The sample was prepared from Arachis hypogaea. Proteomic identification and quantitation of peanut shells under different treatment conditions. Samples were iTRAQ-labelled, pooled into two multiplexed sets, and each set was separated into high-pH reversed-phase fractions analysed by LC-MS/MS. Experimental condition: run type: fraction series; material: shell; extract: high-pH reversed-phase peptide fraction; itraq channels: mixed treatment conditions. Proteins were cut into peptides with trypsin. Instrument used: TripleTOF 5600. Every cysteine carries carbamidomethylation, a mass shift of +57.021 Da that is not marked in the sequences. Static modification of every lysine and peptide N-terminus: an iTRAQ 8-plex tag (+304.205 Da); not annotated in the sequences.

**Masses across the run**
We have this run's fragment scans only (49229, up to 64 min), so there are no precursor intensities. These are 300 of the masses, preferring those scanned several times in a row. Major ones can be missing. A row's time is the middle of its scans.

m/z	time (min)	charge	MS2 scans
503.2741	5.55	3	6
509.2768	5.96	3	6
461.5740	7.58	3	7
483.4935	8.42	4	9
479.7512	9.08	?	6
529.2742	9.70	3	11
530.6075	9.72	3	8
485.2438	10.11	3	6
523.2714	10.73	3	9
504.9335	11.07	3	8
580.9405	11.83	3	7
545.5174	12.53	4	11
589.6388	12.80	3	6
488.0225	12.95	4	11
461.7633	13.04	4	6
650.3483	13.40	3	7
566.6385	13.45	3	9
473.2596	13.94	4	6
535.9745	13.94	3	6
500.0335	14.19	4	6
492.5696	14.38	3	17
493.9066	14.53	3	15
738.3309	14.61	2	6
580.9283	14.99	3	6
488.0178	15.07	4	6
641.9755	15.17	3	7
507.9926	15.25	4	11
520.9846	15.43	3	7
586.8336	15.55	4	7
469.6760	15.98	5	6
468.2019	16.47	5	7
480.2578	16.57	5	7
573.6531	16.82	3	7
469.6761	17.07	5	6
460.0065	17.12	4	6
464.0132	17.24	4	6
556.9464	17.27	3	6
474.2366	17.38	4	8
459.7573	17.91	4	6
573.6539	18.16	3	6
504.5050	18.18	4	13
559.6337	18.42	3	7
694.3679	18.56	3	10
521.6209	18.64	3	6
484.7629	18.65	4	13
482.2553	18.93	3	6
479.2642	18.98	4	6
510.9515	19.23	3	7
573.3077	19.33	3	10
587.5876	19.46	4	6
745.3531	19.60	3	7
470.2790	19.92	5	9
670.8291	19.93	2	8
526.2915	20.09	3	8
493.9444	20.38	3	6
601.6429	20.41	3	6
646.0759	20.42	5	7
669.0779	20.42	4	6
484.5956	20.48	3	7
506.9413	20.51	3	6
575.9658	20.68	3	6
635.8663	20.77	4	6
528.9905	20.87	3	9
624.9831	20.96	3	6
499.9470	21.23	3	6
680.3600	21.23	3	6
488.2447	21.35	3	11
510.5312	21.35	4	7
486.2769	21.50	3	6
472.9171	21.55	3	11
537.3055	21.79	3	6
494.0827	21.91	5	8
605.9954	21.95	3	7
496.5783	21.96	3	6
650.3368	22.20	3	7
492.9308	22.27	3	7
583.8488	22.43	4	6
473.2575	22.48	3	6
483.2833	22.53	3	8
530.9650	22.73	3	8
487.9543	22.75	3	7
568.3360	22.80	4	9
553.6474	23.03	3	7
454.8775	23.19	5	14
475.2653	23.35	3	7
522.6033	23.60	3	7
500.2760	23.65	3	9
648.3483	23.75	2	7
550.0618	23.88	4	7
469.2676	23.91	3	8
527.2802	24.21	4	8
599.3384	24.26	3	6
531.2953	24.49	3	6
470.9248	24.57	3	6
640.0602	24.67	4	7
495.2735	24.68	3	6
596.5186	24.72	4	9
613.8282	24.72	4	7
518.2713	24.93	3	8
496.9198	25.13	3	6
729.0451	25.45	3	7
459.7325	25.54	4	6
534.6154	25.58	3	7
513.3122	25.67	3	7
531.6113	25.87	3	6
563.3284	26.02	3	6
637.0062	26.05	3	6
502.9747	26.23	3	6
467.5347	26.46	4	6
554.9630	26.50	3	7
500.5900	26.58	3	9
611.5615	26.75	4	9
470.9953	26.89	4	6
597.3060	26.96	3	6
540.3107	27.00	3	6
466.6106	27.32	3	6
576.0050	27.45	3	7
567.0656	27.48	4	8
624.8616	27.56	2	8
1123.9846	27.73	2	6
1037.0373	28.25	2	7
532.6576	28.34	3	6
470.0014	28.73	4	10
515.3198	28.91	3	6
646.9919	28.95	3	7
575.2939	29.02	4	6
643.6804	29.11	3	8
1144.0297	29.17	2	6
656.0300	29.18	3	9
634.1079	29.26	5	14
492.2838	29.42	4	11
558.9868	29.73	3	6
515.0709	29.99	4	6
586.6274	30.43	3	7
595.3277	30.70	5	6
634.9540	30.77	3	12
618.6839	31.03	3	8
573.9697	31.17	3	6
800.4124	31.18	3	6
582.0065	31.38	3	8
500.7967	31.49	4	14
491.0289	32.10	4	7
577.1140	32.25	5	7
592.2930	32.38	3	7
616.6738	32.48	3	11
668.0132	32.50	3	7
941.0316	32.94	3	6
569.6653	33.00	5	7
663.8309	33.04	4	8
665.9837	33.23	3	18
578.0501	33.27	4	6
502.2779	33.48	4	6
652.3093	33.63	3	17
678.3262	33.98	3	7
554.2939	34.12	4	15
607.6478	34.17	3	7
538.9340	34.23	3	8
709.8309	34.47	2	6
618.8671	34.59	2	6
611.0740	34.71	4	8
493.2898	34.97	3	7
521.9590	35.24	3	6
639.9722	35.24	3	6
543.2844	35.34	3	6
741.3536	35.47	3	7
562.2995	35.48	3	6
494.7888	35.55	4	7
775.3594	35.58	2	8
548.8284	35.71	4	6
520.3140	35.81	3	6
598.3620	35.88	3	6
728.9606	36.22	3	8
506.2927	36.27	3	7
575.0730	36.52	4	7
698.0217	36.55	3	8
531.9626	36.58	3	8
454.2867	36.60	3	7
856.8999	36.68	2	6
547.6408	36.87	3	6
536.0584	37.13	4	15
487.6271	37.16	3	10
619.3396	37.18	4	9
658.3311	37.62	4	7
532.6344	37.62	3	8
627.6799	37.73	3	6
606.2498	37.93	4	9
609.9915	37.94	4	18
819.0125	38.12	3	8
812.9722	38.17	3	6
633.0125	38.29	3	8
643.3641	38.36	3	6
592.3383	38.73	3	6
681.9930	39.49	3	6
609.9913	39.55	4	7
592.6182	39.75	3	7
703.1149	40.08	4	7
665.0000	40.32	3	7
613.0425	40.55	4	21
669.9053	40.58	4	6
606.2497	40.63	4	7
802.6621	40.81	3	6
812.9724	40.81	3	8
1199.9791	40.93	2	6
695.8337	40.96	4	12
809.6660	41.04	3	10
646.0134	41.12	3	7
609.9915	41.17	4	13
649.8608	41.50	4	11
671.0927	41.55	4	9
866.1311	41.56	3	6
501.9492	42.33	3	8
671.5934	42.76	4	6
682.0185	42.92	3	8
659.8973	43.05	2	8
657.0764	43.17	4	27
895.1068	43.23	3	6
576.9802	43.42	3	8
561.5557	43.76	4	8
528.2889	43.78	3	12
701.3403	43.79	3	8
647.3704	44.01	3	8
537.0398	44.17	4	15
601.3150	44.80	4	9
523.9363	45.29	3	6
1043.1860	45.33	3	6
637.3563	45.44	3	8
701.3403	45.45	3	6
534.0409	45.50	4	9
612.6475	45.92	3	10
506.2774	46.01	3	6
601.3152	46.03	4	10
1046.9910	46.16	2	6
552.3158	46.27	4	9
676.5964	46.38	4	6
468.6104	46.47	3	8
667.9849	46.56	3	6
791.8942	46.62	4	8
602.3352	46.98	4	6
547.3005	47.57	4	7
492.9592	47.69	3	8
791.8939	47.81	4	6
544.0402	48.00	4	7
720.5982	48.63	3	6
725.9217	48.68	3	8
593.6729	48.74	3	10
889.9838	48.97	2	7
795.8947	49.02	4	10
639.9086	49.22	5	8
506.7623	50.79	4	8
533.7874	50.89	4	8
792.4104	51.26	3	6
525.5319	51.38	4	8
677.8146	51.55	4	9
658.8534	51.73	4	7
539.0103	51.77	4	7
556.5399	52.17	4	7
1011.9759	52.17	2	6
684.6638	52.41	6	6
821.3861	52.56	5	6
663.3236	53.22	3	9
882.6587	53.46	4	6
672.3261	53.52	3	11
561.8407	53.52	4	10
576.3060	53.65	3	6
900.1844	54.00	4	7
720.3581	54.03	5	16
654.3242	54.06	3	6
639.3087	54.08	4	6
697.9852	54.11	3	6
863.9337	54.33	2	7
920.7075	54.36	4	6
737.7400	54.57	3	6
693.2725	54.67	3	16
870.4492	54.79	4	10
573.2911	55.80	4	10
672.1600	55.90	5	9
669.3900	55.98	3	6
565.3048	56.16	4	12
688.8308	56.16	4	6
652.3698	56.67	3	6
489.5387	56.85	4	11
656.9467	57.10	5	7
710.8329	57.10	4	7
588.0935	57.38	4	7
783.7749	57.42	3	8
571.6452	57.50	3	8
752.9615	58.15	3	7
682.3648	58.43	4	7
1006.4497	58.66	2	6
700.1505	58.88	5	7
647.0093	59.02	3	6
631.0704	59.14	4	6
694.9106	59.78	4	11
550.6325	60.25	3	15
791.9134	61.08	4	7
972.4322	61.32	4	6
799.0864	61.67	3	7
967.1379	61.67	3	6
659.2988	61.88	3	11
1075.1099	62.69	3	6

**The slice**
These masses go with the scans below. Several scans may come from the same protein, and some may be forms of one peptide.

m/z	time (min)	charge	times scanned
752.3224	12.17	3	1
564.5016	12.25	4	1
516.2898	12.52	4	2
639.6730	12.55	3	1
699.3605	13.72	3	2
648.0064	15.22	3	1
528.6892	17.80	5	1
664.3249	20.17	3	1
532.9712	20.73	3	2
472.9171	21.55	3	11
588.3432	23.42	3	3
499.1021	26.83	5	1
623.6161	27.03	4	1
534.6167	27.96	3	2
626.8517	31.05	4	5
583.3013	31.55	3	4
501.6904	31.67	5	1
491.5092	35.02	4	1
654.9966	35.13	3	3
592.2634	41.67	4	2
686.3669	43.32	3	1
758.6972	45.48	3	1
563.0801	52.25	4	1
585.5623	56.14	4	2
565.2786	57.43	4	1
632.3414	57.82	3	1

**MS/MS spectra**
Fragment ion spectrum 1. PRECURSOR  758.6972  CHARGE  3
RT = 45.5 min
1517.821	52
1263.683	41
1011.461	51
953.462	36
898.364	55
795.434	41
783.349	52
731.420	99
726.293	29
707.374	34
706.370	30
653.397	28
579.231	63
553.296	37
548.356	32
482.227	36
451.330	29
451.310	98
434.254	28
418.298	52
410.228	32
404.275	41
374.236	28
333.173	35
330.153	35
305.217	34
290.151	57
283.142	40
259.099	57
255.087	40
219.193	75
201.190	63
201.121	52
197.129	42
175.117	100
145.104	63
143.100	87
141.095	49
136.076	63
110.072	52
Explained peaks: 175.12 y1; 290.15 y2; 305.22 intact tag; 553.30 b2; 579.23 y5; 726.29 y6; 731.42 b4-CH4SO; 783.35 y7; 795.43 b4; 898.36 y8; 1011.46 y9; 1263.68 b8
Possible peptides:
  TM(ox)LELLNQLDGFSSDDR - 0.99
From: AAA+ ATPase domain-containing protein (Ahy_B06g081011, A0A444YJW3)

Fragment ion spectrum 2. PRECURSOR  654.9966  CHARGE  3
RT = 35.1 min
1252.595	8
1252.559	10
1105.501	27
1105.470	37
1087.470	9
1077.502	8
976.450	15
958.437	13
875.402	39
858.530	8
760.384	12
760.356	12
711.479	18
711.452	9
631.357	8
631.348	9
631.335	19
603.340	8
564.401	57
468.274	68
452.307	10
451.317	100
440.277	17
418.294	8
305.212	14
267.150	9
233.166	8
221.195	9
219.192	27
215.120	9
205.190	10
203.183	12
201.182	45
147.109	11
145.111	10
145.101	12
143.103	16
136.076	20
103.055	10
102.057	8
Explained peaks: 102.06 imm E; 136.08 imm Y; 305.21 intact tag; 440.28 a1; 451.32 y1; 468.27 b1; 564.40 y2; 603.34 a2; 631.34 b2; 760.38 b3; 858.53 y4; 875.40 b4; 958.44 b5-H2O; 976.45 b5; 1077.50 a6; 1087.47 b6-H2O; 1105.50 b6; 1252.56 b7
Possible peptides:
  YYEDTEFFIK - 0.99
From: Cupin type-2 domain-containing protein (Ahy_A06g027487, A0A445CNY5)

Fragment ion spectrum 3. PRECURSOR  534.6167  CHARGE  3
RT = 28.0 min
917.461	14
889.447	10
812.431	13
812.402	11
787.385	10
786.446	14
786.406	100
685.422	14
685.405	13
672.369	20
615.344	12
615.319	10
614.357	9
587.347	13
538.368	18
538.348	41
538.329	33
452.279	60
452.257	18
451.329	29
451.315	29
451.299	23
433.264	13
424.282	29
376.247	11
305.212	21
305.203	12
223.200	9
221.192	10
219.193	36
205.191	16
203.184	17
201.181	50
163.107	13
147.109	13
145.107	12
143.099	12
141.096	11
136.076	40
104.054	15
Explained peaks: 104.05 imm M; 136.08 imm Y; 305.21 intact tag; 424.28 a1; 451.32 y1; 452.28 b1; 538.35 y2; 587.35 a2; 615.34 b2; 672.37 b3; 685.42 y3; 786.41 b4; 889.45 a5; 917.46 b5
Possible peptides:
  FYGNMFSK - 0.99
From: peptidylprolyl isomerase (Ahy_A09g045817, A0A445BN90)

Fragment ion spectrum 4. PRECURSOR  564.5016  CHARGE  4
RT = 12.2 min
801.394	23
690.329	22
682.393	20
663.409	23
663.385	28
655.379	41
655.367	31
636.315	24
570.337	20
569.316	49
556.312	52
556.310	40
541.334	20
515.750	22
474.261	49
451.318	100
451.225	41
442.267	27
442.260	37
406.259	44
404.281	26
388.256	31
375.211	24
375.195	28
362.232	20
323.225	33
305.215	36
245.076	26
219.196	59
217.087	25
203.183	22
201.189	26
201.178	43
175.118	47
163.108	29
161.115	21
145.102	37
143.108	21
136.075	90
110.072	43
Explained peaks: 110.07 imm H; 136.08 imm Y; 175.12 y1; 305.22 intact tag; 375.20 y3; 442.27 b1; 451.23 b5^2; 474.26 y4; 515.75 b6^2; 556.31 b2; 655.38 b3; 690.33 y6
Possible peptides:
  HNVMDEYDEQSEVAER - 0.99
From: Thioredoxin-like 4, chloroplastic (Ahy_A04g019220, A0A445DFI7)

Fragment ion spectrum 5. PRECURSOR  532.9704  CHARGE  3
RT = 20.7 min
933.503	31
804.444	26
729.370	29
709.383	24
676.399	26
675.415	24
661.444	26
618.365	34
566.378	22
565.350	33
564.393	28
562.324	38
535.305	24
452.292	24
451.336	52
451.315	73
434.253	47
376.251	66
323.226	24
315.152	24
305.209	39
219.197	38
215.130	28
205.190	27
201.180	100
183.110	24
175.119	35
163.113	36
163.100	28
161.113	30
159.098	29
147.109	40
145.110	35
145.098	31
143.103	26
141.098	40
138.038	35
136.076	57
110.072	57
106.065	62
Explained peaks: 305.21 intact tag; 376.25 b1; 451.32 y1; 562.32 b2; 565.35 y2; 675.42 b3; 804.44 b4; 933.50 b5
Possible peptides:
  AWIEEVNK - 0.99
From: glutathione transferase (Ahy_A02g008025, A0A445EE69)

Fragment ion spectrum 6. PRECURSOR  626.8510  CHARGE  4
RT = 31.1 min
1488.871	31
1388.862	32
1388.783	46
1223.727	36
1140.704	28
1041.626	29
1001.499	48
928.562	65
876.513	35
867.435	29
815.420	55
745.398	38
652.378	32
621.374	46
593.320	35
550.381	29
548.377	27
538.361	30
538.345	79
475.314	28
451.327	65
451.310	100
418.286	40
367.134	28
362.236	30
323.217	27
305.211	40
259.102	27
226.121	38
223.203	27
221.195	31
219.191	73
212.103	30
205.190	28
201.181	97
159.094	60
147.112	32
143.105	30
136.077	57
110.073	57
Explained peaks: 110.07 imm H; 305.21 intact tag; 367.13 HDN internal; 451.33 y1; 538.35 y2; 621.37 b9^2; 928.56 b6; 1041.63 b7; 1140.70 b8; 1223.73 b9-H2O; 1388.78 b10
Possible peptides:
  AAIRPDIVTFVHDNISK - 0.90
From: Large ribosomal subunit protein uL4 C-terminal domain-containing protein (Ahy_B02g059350, A0A445AGJ8)

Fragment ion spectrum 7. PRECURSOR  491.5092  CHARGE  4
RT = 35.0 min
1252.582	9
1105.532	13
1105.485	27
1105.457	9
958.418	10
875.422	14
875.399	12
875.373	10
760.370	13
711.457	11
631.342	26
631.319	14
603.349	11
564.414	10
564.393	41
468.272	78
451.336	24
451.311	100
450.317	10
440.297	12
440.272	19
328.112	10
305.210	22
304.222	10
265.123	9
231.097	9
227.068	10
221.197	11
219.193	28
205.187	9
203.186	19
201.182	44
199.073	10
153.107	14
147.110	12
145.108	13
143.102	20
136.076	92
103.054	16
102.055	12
The same neutral mass as scan 2, in a different charge state and at about the same time. Recurring here: scan 2's b1, b2, b3, b4, b6, y1 and y2.
Explained peaks: 102.06 imm E; 136.08 imm Y; 231.10 TE internal; 305.21 intact tag; 440.27 a1; 451.31 y1; 468.27 b1; 564.39 y2; 603.35 a2; 631.34 b2; 711.46 y3; 760.37 b3; 875.40 b4; 958.42 b5-H2O; 1105.49 b6
Possible peptides:
  YYEDTEFFIK - 0.99
From: Cupin type-2 domain-containing protein (Ahy_A06g027487, A0A445CNY5)

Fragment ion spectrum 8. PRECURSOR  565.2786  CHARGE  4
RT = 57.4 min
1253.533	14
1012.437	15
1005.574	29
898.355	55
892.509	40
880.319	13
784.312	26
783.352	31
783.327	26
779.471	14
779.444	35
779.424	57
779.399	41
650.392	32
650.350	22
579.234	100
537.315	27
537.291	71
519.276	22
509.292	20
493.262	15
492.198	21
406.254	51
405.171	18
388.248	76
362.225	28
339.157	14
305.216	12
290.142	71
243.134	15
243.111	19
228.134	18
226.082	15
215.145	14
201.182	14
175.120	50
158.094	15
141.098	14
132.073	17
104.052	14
Against scan 1, this peptide measures about 15.98 Da lighter. Recurring here: scan 1's y1, y2, y5 and y8.
Explained peaks: 104.05 imm M; 158.09 y1-NH3; 175.12 y1; 228.13 LN internal; 243.11 NQ internal; 243.13 LE internal; 290.14 y2; 305.22 intact tag; 405.17 y3; 406.25 b1; 492.20 y4; 509.29 a2; 519.28 b2-H2O; 537.29 b2; 579.23 y5; 650.39 b3; 779.42 b4; 783.33 y7; 880.32 y8-H2O; 892.51 b5; 898.36 y8; 1005.57 b6; 1253.53 y11
Possible peptides:
  TMLELLNQLDGFSSDDR - 0.99
From: AAA+ ATPase domain-containing protein (Ahy_B06g081011, A0A444YJW3)

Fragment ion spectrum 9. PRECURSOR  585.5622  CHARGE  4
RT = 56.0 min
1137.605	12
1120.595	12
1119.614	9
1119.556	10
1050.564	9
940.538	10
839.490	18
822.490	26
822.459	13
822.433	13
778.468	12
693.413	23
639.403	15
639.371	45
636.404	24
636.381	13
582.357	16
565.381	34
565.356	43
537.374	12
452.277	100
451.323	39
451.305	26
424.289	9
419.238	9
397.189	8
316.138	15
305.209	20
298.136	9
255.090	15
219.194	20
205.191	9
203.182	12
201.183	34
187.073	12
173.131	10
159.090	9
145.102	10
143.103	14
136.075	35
Explained peaks: 136.08 imm Y; 187.07 GE internal; 305.21 intact tag; 424.29 a1; 451.32 y1; 452.28 b1; 537.37 a2; 565.36 b2; 582.36 y2; 636.40 b3; 639.37 y3; 693.41 b4; 822.46 b5; 839.49 y5; 940.54 y6; 1050.56 b7; 1119.61 b8-H2O; 1137.61 b8
Possible peptides:
  FIAGELDSVYTSLGMK - 0.99
From: soluble epoxide hydrolase (Ahy_A06g027358, A0A445CNE0)

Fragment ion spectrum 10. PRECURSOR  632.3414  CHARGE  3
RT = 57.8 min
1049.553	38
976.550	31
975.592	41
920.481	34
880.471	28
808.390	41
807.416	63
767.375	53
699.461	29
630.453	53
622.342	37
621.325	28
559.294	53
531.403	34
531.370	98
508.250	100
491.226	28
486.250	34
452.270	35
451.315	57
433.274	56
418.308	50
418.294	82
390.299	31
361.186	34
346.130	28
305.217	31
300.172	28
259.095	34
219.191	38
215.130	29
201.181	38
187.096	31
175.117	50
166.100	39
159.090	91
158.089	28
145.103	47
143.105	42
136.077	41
Explained peaks: 158.09 y1-NH3; 159.09 imm W; 175.12 y1; 259.10 EE internal; 300.17 LW internal; 305.22 intact tag; 361.19 y3; 390.30 a1; 418.29 b1; 491.23 y4-NH3; 508.25 y4; 531.37 b2; 621.33 y5; 630.45 b3; 699.46 b4-H2O; 807.42 y6; 920.48 y7; 975.59 b6; 1049.55 y8
Possible peptides:
  LLVSEELWLFGER - 0.99
From: phosphoenolpyruvate carboxylase (PEPC3, C9W979)

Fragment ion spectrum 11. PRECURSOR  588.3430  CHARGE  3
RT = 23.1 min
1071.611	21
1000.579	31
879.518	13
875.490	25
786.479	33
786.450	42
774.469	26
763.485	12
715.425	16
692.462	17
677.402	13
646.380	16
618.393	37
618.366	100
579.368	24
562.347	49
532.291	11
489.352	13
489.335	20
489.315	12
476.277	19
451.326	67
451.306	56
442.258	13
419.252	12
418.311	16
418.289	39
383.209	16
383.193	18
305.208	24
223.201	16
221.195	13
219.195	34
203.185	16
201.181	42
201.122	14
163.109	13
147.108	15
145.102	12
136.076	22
Explained peaks: 305.21 intact tag; 383.19 PAVD internal; 418.29 b1; 451.33 y1; 489.32 y6^2; 489.34 b2; 562.35 y2-NH3; 579.37 y2; 618.37 b3; 692.46 y3; 715.43 b4; 763.49 y4; 786.48 b5; 1000.58 b7; 1071.61 b8
Possible peptides:
  IAEPAVDALQK - 0.50
  IAEPAVDAIQK - 0.50
The sequence fits with Ile and with Leu.
From: SEC7 domain-containing protein (Ahy_A02g006235, A0A445E9C1)

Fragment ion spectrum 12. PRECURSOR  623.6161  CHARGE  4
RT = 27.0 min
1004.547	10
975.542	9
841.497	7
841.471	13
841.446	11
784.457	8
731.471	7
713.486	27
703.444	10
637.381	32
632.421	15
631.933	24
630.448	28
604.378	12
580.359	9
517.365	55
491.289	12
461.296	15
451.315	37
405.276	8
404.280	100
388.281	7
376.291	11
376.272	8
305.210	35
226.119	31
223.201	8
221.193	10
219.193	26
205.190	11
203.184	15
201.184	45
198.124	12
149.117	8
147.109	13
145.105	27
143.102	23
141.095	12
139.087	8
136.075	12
Explained peaks: 136.08 imm Y; 198.12 PQ-CO internal; 226.12 PQ internal; 305.21 intact tag; 376.29 a1; 404.28 b1; 405.28 b1+i; 451.32 y1; 517.37 b2; 580.36 y2; 630.45 b3; 631.93 b6^2; 637.38 y3; 713.49 b4-H2O; 784.46 y4; 841.47 y5
Possible peptides:
  VILTVKPQYGFGEK - 0.99
From: peptidylprolyl isomerase (Ahy_A09g045817, A0A445BN90)

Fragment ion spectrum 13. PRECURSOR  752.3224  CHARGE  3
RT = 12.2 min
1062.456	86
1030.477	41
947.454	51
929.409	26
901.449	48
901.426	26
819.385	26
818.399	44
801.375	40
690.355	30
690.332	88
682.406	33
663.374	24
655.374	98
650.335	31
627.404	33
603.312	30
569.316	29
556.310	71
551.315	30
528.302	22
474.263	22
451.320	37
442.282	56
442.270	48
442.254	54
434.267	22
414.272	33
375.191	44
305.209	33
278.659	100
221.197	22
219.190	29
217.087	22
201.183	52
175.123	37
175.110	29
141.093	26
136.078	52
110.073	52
Same neutral mass as scan 4, at another charge and at about the same time. The peaks in common include that scan's b1, b2, b3, y1, y3, y4 and y6.
Explained peaks: 110.07 imm H; 136.08 imm Y; 175.12 y1; 278.66 b2^2; 305.21 intact tag; 375.19 y3; 414.27 a1; 442.27 b1; 474.26 y4; 528.30 a2; 556.31 b2; 603.31 y5; 627.40 a3; 655.37 b3; 690.33 y6; 801.38 y7-NH3; 818.40 y7; 901.45 b5; 929.41 y8-H2O; 947.45 y8; 1030.48 b6; 1062.46 y9
Possible peptides:
  HNVMDEYDEQSEVAER - 0.99
From: Thioredoxin-like 4, chloroplastic (Ahy_A04g019220, A0A445DFI7)

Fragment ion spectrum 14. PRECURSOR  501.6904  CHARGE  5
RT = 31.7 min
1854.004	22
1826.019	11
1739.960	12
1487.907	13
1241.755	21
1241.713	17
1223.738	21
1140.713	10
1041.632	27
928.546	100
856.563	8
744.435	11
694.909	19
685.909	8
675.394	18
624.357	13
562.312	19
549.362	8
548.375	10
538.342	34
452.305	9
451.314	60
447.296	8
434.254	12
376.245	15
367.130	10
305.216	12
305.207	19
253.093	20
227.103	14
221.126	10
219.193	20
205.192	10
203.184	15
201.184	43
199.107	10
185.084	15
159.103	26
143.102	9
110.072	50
Same neutral mass as scan 6, in a different charge state. Shared peaks include that scan's b6, b7, b8 and y2.
Explained peaks: 110.07 imm H; 253.09 HD internal; 305.21 intact tag; 367.13 HDN internal; 376.25 b1; 447.30 b2; 451.31 y1; 538.34 y2; 685.91 b10-H2O^2; 694.91 b10^2; 744.44 b11^2; 928.55 b6; 1041.63 b7; 1140.71 b8; 1223.74 b9-H2O; 1241.76 b9; 1487.91 b11; 1739.96 b13; 1826.02 a14; 1854.00 b14
Possible peptides:
  AAIRPDIVTFVHDNISK - 0.99
From: Large ribosomal subunit protein uL4 C-terminal domain-containing protein (Ahy_B02g059350, A0A445AGJ8)

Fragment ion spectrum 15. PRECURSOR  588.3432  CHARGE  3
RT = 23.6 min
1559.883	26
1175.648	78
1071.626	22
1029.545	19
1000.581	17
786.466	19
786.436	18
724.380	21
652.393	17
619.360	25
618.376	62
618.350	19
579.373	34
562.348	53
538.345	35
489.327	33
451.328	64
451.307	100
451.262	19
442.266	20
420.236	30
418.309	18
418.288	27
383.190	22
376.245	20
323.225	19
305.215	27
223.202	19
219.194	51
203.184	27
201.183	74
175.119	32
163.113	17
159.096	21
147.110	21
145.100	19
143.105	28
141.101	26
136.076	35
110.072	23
Explained peaks: 305.22 intact tag; 383.19 PAVD internal; 418.29 b1; 451.33 y1; 489.33 b2; 562.35 y2-NH3; 579.37 y2; 618.38 b3; 786.47 b5; 1000.58 b7; 1071.63 b8
Possible peptides:
  IAEPAVDALQK - 0.50
  IAEPAVDAIQK - 0.50
The sequence fits with Ile and with Leu.
From: SEC7 domain-containing protein (Ahy_A02g006235, A0A445E9C1)

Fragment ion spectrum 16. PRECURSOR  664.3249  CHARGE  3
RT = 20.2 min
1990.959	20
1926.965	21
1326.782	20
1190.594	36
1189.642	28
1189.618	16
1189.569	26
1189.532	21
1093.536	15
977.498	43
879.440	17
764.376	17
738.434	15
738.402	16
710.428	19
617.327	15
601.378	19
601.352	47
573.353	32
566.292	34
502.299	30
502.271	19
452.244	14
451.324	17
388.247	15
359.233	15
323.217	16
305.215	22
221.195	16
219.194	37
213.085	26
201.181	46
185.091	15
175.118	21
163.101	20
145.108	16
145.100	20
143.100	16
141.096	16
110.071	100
Explained peaks: 110.07 imm H; 175.12 y1; 305.22 intact tag; 359.23 y3; 452.24 b1; 566.29 b2; 601.35 b3-CH4SO; 617.33 y5; 764.38 y6; 977.50 y8; 1189.57 y10; 1990.96 precursor
Possible peptides:
  M(ox)NVHPDVNFEELAR - 0.99
From: AAA+ ATPase domain-containing protein (Ahy_B06g081011, A0A444YJW3)

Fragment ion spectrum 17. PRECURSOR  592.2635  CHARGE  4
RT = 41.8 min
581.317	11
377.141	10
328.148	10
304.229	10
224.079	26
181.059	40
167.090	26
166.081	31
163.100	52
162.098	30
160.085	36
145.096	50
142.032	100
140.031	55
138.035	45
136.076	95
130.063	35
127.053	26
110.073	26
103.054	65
Explained peaks: nothing assigned
Possible peptides: none found

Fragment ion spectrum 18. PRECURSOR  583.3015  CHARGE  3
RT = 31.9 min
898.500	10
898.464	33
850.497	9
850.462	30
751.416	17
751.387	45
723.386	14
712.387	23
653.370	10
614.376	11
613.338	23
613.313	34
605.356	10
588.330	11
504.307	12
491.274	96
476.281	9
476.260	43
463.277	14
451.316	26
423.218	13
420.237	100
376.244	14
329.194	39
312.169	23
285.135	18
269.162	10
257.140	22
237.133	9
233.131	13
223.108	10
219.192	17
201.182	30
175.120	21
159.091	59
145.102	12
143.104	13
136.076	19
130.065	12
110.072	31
Explained peaks: 110.07 imm H; 136.08 imm Y; 159.09 imm W; 175.12 y1; 237.13 VH internal; 257.14 HF-CO internal; 285.14 HF internal; 312.17 y3-NH3; 329.19 y3; 420.24 b1; 423.22 WVH internal; 463.28 a2; 476.26 y4; 491.27 b2; 588.33 b3; 613.31 y5; 712.39 y6; 723.39 a4; 751.39 b4; 850.46 b5; 898.46 y7
Possible peptides:
  DAPYVWVHFPGR - 0.99
From: Aminotransferase class I/classII large domain-containing protein (Ahy_A02g005786, A0A445E7W0)

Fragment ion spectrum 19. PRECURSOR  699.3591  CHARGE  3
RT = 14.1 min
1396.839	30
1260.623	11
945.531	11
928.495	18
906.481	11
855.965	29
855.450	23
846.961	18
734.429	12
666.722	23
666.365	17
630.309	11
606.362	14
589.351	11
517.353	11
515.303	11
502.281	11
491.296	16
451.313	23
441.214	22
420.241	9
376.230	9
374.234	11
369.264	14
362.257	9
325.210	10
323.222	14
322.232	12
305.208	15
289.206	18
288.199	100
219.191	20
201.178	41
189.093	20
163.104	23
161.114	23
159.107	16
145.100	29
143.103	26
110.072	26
Explained peaks: nothing assigned
Possible peptides: no confident match

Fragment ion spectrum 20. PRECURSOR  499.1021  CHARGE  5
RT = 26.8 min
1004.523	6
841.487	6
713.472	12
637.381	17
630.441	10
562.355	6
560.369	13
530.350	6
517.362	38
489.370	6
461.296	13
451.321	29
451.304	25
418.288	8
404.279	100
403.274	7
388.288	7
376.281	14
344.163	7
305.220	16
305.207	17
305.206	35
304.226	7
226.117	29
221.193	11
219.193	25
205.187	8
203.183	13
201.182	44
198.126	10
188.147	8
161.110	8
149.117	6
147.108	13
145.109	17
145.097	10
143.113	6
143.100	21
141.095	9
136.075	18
Same neutral mass as scan 12, at another charge and at about the same time. Recurring here: scan 12's b1, b2, b3, y1, y3 and y5.
Explained peaks: 136.08 imm Y; 305.21 intact tag; 376.28 a1; 404.28 b1; 451.32 y1; 489.37 a2; 517.36 b2; 562.36 y2-H2O; 630.44 b3; 637.38 y3; 713.47 b4-H2O; 841.49 y5; 1004.52 y6
Possible peptides:
  VILTVKPQYGFGEK - 0.99
From: peptidylprolyl isomerase (Ahy_A09g045817, A0A445BN90)

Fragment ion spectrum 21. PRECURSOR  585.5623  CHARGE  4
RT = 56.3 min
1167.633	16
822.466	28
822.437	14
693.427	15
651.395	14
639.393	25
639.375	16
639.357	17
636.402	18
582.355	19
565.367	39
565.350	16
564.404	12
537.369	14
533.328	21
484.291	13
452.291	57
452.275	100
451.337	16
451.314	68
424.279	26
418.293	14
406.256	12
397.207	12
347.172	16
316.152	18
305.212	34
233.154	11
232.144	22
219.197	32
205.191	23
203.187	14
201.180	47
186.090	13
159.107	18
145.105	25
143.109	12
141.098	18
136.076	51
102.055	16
The same precursor as scan 9 and at about the same time. Recurring here: scan 9's b1, b2, b3, b4, b5, y1, y2 and y3.
Explained peaks: 102.06 imm E; 136.08 imm Y; 305.21 intact tag; 316.15 LDS internal; 424.28 a1; 451.31 y1; 452.28 b1; 537.37 a2; 565.37 b2; 582.36 y2; 636.40 b3; 639.38 y3; 693.43 b4; 822.47 b5
Possible peptides:
  FIAGELDSVYTSLGMK - 0.99
From: soluble epoxide hydrolase (Ahy_A06g027358, A0A445CNE0)

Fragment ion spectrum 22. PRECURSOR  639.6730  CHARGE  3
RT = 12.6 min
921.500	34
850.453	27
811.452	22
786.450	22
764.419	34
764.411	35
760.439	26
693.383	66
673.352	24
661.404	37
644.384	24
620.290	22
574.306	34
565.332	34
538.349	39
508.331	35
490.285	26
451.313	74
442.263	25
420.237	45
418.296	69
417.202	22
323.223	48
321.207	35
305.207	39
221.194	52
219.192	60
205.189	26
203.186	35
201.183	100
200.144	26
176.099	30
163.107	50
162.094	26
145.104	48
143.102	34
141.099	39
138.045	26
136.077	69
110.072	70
Explained peaks: 305.21 y3^2; 417.20 TLSD internal; 418.30 b1; 451.31 y1; 538.35 y2; 565.33 b2; 693.38 b3; 764.42 b4; 811.45 y5
Possible peptides:
  IM(ox)QAQTLSDASK - 0.99
From: Endoplasmin homolog (Ahy_A07g034704, A0A445CCH7)

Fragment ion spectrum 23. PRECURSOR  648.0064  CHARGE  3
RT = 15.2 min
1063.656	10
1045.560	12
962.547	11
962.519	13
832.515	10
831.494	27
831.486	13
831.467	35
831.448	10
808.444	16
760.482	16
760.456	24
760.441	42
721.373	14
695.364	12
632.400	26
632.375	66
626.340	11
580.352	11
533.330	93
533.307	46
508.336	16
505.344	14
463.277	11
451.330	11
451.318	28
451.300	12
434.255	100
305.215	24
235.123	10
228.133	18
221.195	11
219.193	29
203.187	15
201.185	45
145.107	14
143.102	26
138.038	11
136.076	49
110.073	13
Explained peaks: 305.22 intact tag; 434.26 b1; 451.32 y1; 505.34 a2; 533.33 b2; 580.35 y2; 632.40 b3; 760.46 b4; 808.44 y4; 831.49 b5; 962.52 b6; 1045.56 b7-H2O
Possible peptides:
  EVVQAMTANNEK - 0.99
From: Malic enzyme (Ahy_A03g014492, A0A445DXU4)

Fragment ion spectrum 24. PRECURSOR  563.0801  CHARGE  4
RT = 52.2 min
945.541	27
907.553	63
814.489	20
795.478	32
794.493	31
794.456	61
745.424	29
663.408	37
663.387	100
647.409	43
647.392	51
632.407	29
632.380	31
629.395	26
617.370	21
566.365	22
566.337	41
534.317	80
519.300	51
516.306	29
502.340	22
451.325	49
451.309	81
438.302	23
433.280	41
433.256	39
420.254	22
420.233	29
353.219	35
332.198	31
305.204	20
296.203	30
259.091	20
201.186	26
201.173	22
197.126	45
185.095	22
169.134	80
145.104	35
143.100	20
Explained peaks: 332.20 y3^2; 353.22 PVVG internal; 433.28 b1; 451.33 y1; 516.31 b2-H2O; 534.32 b2; 566.34 y2; 629.40 b3-H2O; 647.41 b3; 663.39 y10-NH3^2; 663.41 y3; 794.46 b4; 907.55 b5
Possible peptides:
  QTIFLPVVGLVDPDK - 0.99
From: a variant or close relative of AAA+ ATPase domain-containing protein (Ahy_B06g081011, A0A444YJW3)

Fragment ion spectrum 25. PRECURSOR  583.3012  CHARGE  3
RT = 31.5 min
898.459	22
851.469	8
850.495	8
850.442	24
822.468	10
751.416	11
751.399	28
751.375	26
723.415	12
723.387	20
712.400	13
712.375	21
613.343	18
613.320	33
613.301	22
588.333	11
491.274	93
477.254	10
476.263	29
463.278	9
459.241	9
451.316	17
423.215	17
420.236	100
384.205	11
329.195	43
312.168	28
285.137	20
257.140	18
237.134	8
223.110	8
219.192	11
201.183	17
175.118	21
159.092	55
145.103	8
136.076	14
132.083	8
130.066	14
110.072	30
Same precursor as scan 18 and at about the same time. The peaks in common include that scan's b4, b5, y1, y3, y4, y5, y6 and y7.
Explained peaks: 110.07 imm H; 136.08 imm Y; 159.09 imm W; 175.12 y1; 237.13 VH internal; 257.14 HF-CO internal; 285.14 HF internal; 312.17 y3-NH3; 329.20 y3; 384.21 VHF internal; 420.24 b1; 423.22 WVH internal; 459.24 y4-NH3; 463.28 a2; 476.26 y4; 491.27 b2; 588.33 b3; 613.32 y5; 712.40 y6; 751.40 b4; 822.47 a5; 850.44 b5; 898.46 y7
Possible peptides:
  DAPYVWVHFPGR - 0.99
From: Aminotransferase class I/classII large domain-containing protein (Ahy_A02g005786, A0A445E7W0)

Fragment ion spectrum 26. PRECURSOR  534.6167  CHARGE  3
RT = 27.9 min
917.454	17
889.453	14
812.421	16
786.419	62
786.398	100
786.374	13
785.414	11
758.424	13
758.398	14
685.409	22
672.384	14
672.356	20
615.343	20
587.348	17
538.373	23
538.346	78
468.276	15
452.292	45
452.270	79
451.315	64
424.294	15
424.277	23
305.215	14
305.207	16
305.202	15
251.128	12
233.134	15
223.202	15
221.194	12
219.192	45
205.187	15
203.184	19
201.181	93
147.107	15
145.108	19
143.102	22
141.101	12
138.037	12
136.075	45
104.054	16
The same precursor as scan 3 and at about the same time. Recurring here: that scan's b2, b3, b4, b5, y1, y2 and y3.
Explained peaks: 104.05 imm M; 136.08 imm Y; 305.22 intact tag; 424.29 a1; 451.32 y1; 452.29 b1; 538.35 y2; 587.35 a2; 615.34 b2; 672.36 b3; 685.41 y3; 786.42 b4; 889.45 a5; 917.45 b5
Possible peptides:
  FYGNMFSK - 0.99
From: peptidylprolyl isomerase (Ahy_A09g045817, A0A445BN90)

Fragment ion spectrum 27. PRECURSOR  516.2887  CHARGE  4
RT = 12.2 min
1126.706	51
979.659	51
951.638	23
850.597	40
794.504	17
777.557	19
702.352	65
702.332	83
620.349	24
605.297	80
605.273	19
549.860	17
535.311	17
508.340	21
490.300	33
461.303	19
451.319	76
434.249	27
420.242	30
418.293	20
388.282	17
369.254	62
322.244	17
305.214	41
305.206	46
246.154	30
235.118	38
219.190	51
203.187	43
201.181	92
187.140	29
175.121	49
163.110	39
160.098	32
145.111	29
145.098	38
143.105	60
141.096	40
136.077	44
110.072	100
Explained peaks: 110.07 imm H; 175.12 y1; 246.15 y2; 305.21 intact tag; 369.25 b1^2; 605.30 y5; 702.33 y6; 850.60 b2; 951.64 a3; 979.66 b3; 1126.71 b4
Possible peptides:
  KIEFPHPTEEAR - 0.99
From: AAA+ ATPase domain-containing protein (Ahy_B06g081011, A0A444YJW3)

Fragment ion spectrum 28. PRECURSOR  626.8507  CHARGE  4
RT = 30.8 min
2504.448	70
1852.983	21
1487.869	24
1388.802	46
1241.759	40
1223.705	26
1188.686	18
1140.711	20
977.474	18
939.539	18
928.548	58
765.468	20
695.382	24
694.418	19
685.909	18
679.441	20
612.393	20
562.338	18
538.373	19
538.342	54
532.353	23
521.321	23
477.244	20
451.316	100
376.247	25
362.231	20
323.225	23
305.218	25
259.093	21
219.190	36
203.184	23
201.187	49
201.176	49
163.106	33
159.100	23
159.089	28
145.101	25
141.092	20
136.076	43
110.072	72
The same precursor as scan 6 and at about the same time. Recurring here: that scan's b6, b8, b10, y1 and y2.
Explained peaks: 110.07 imm H; 376.25 b1; 451.32 y1; 521.32 b7^2; 532.35 a3; 538.34 y2; 562.34 b8-NH3^2; 612.39 b9-H2O^2; 685.91 b10-H2O^2; 765.47 y4; 928.55 b6; 1140.71 b8; 1223.71 b9-H2O; 1241.76 b9; 1388.80 b10; 1487.87 b11; 2504.45 precursor
Possible peptides:
  AAIRPDIVTFVHDNISK - 0.99
From: Large ribosomal subunit protein uL4 C-terminal domain-containing protein (Ahy_B02g059350, A0A445AGJ8)

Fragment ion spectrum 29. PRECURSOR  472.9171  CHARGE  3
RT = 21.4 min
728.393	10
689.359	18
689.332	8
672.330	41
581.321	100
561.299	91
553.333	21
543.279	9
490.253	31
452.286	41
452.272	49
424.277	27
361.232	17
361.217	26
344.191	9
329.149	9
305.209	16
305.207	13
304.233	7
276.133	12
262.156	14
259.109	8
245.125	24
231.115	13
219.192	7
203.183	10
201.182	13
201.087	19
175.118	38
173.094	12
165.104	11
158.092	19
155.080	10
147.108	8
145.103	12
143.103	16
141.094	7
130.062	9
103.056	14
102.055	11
Explained peaks: 102.06 imm E; 158.09 y1-NH3; 173.09 AE-CO internal; 175.12 y1; 201.09 AE internal; 245.13 y2-NH3; 262.16 y2; 276.13 FQ internal; 305.21 intact tag; 329.15 QAE internal; 344.19 y3-NH3; 361.22 y3; 424.28 a1; 452.29 b1; 490.25 y4; 543.28 y5-H2O; 553.33 a2; 561.30 y5; 581.32 b2; 672.33 y6-NH3; 689.36 y6; 728.39 b3
Possible peptides:
  FEFQAEVSR - 0.99
From: Endoplasmin homolog (Ahy_A07g034704, A0A445CCH7)

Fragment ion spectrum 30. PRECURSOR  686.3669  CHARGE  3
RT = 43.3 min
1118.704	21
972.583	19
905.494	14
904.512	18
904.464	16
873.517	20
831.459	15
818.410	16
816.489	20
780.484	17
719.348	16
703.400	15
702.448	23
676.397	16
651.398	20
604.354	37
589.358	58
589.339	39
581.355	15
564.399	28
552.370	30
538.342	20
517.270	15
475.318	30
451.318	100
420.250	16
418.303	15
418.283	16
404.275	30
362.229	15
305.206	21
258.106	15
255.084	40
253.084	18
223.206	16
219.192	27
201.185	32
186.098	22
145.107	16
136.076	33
Explained peaks: nothing assigned
Possible peptides: unassigned

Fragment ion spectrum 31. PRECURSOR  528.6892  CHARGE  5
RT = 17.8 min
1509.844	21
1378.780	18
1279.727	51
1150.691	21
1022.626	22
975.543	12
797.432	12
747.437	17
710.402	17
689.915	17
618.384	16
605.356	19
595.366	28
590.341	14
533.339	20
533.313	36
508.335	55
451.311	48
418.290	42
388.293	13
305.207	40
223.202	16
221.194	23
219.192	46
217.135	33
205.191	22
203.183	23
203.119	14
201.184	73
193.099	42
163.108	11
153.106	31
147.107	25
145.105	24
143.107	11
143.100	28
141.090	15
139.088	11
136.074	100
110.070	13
Explained peaks: 136.07 imm Y; 305.21 intact tag; 418.29 b1; 451.31 y1; 508.34 y2; 533.31 b2; 590.34 b3; 595.37 y3; 605.36 DGK internal; 618.38 GKQ internal; 689.92 b7^2; 710.40 y4; 797.43 y5; 1022.63 b4; 1150.69 b5; 1279.73 b6; 1378.78 b7; 1509.84 b8
Possible peptides:
  IDGKQEVMIGYSDSGK - 0.99
From: phosphoenolpyruvate carboxylase (PEPC3, C9W979)

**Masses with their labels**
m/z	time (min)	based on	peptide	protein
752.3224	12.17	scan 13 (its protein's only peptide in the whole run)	HNVMDEYDEQSEVAER	Thioredoxin-like 4, chloroplastic (A0A445DFI7) (rests on one peptide)
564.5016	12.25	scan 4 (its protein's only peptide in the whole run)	HNVMDEYDEQSEVAER	Thioredoxin-like 4, chloroplastic (A0A445DFI7) (rests on one peptide)
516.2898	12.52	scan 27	KIEFPHPTEEAR	AAA+ ATPase domain-containing protein (A0A444YJW3)
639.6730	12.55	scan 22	IM(ox)QAQTLSDASK	Endoplasmin homolog (A0A445CCH7)
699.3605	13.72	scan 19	unknown	-
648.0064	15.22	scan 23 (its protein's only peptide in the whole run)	EVVQAMTANNEK	Malic enzyme (A0A445DXU4) (rests on one peptide)
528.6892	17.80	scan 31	IDGKQEVMIGYSDSGK	PEPC3
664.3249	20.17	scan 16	M(ox)NVHPDVNFEELAR	AAA+ ATPase domain-containing protein (A0A444YJW3)
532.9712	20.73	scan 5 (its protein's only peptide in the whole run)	AWIEEVNK	glutathione transferase (A0A445EE69) (rests on one peptide)
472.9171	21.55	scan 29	FEFQAEVSR	Endoplasmin homolog (A0A445CCH7)
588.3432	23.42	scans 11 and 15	IAEPAVDALQK (I or L uncertain)	SEC7 domain-containing protein (A0A445E9C1)
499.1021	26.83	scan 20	VILTVKPQYGFGEK	peptidylprolyl isomerase (A0A445BN90)
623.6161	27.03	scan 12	VILTVKPQYGFGEK	peptidylprolyl isomerase (A0A445BN90)
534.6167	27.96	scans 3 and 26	FYGNMFSK	peptidylprolyl isomerase (A0A445BN90)
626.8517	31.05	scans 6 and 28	AAIRPDIVTFVHDNISK	Large ribosomal subunit protein uL4 C-terminal domain-containing protein (A0A445AGJ8)
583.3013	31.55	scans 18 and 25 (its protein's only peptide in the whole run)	DAPYVWVHFPGR	Aminotransferase class I/classII large domain-containing protein (A0A445E7W0) (rests on one peptide)
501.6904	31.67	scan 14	AAIRPDIVTFVHDNISK	Large ribosomal subunit protein uL4 C-terminal domain-containing protein (A0A445AGJ8)
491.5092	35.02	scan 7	YYEDTEFFIK	Cupin type-2 domain-containing protein (A0A445CNY5)
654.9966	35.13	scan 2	YYEDTEFFIK	Cupin type-2 domain-containing protein (A0A445CNY5)
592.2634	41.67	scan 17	unknown	-
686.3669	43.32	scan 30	unknown	-
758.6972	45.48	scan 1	TM(ox)LELLNQLDGFSSDDR	AAA+ ATPase domain-containing protein (A0A444YJW3)
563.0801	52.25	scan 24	QTIFLPVVGLVDPDK	a variant or close relative of AAA+ ATPase domain-containing protein (A0A444YJW3)
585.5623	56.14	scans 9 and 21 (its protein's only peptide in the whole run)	FIAGELDSVYTSLGMK	soluble epoxide hydrolase (A0A445CNE0) (rests on one peptide)
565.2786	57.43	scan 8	TMLELLNQLDGFSSDDR	AAA+ ATPase domain-containing protein (A0A444YJW3)
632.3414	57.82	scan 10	LLVSEELWLFGER	PEPC3

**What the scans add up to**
- Scans 1, 8, 16, 24 and 27: 4 peptides of AAA+ ATPase domain-containing protein (Ahy_B06g081011, A0A444YJW3) or of its close relatives.
- Scans 3, 12, 20 and 26: 2 peptides of peptidylprolyl isomerase (Ahy_A09g045817, A0A445BN90). These scans cover residues 229-242 and 547-554 of its 575 residues.
- Scans 10 and 31: 2 peptides of phosphoenolpyruvate carboxylase (PEPC3, C9W979). These scans cover residues 586-601 and 842-854 of its 966 residues.
- Scans 22 and 29: 2 peptides of Endoplasmin homolog (Ahy_A07g034704, A0A445CCH7). These scans cover residues 80-88 and 685-696 of its 805 residues.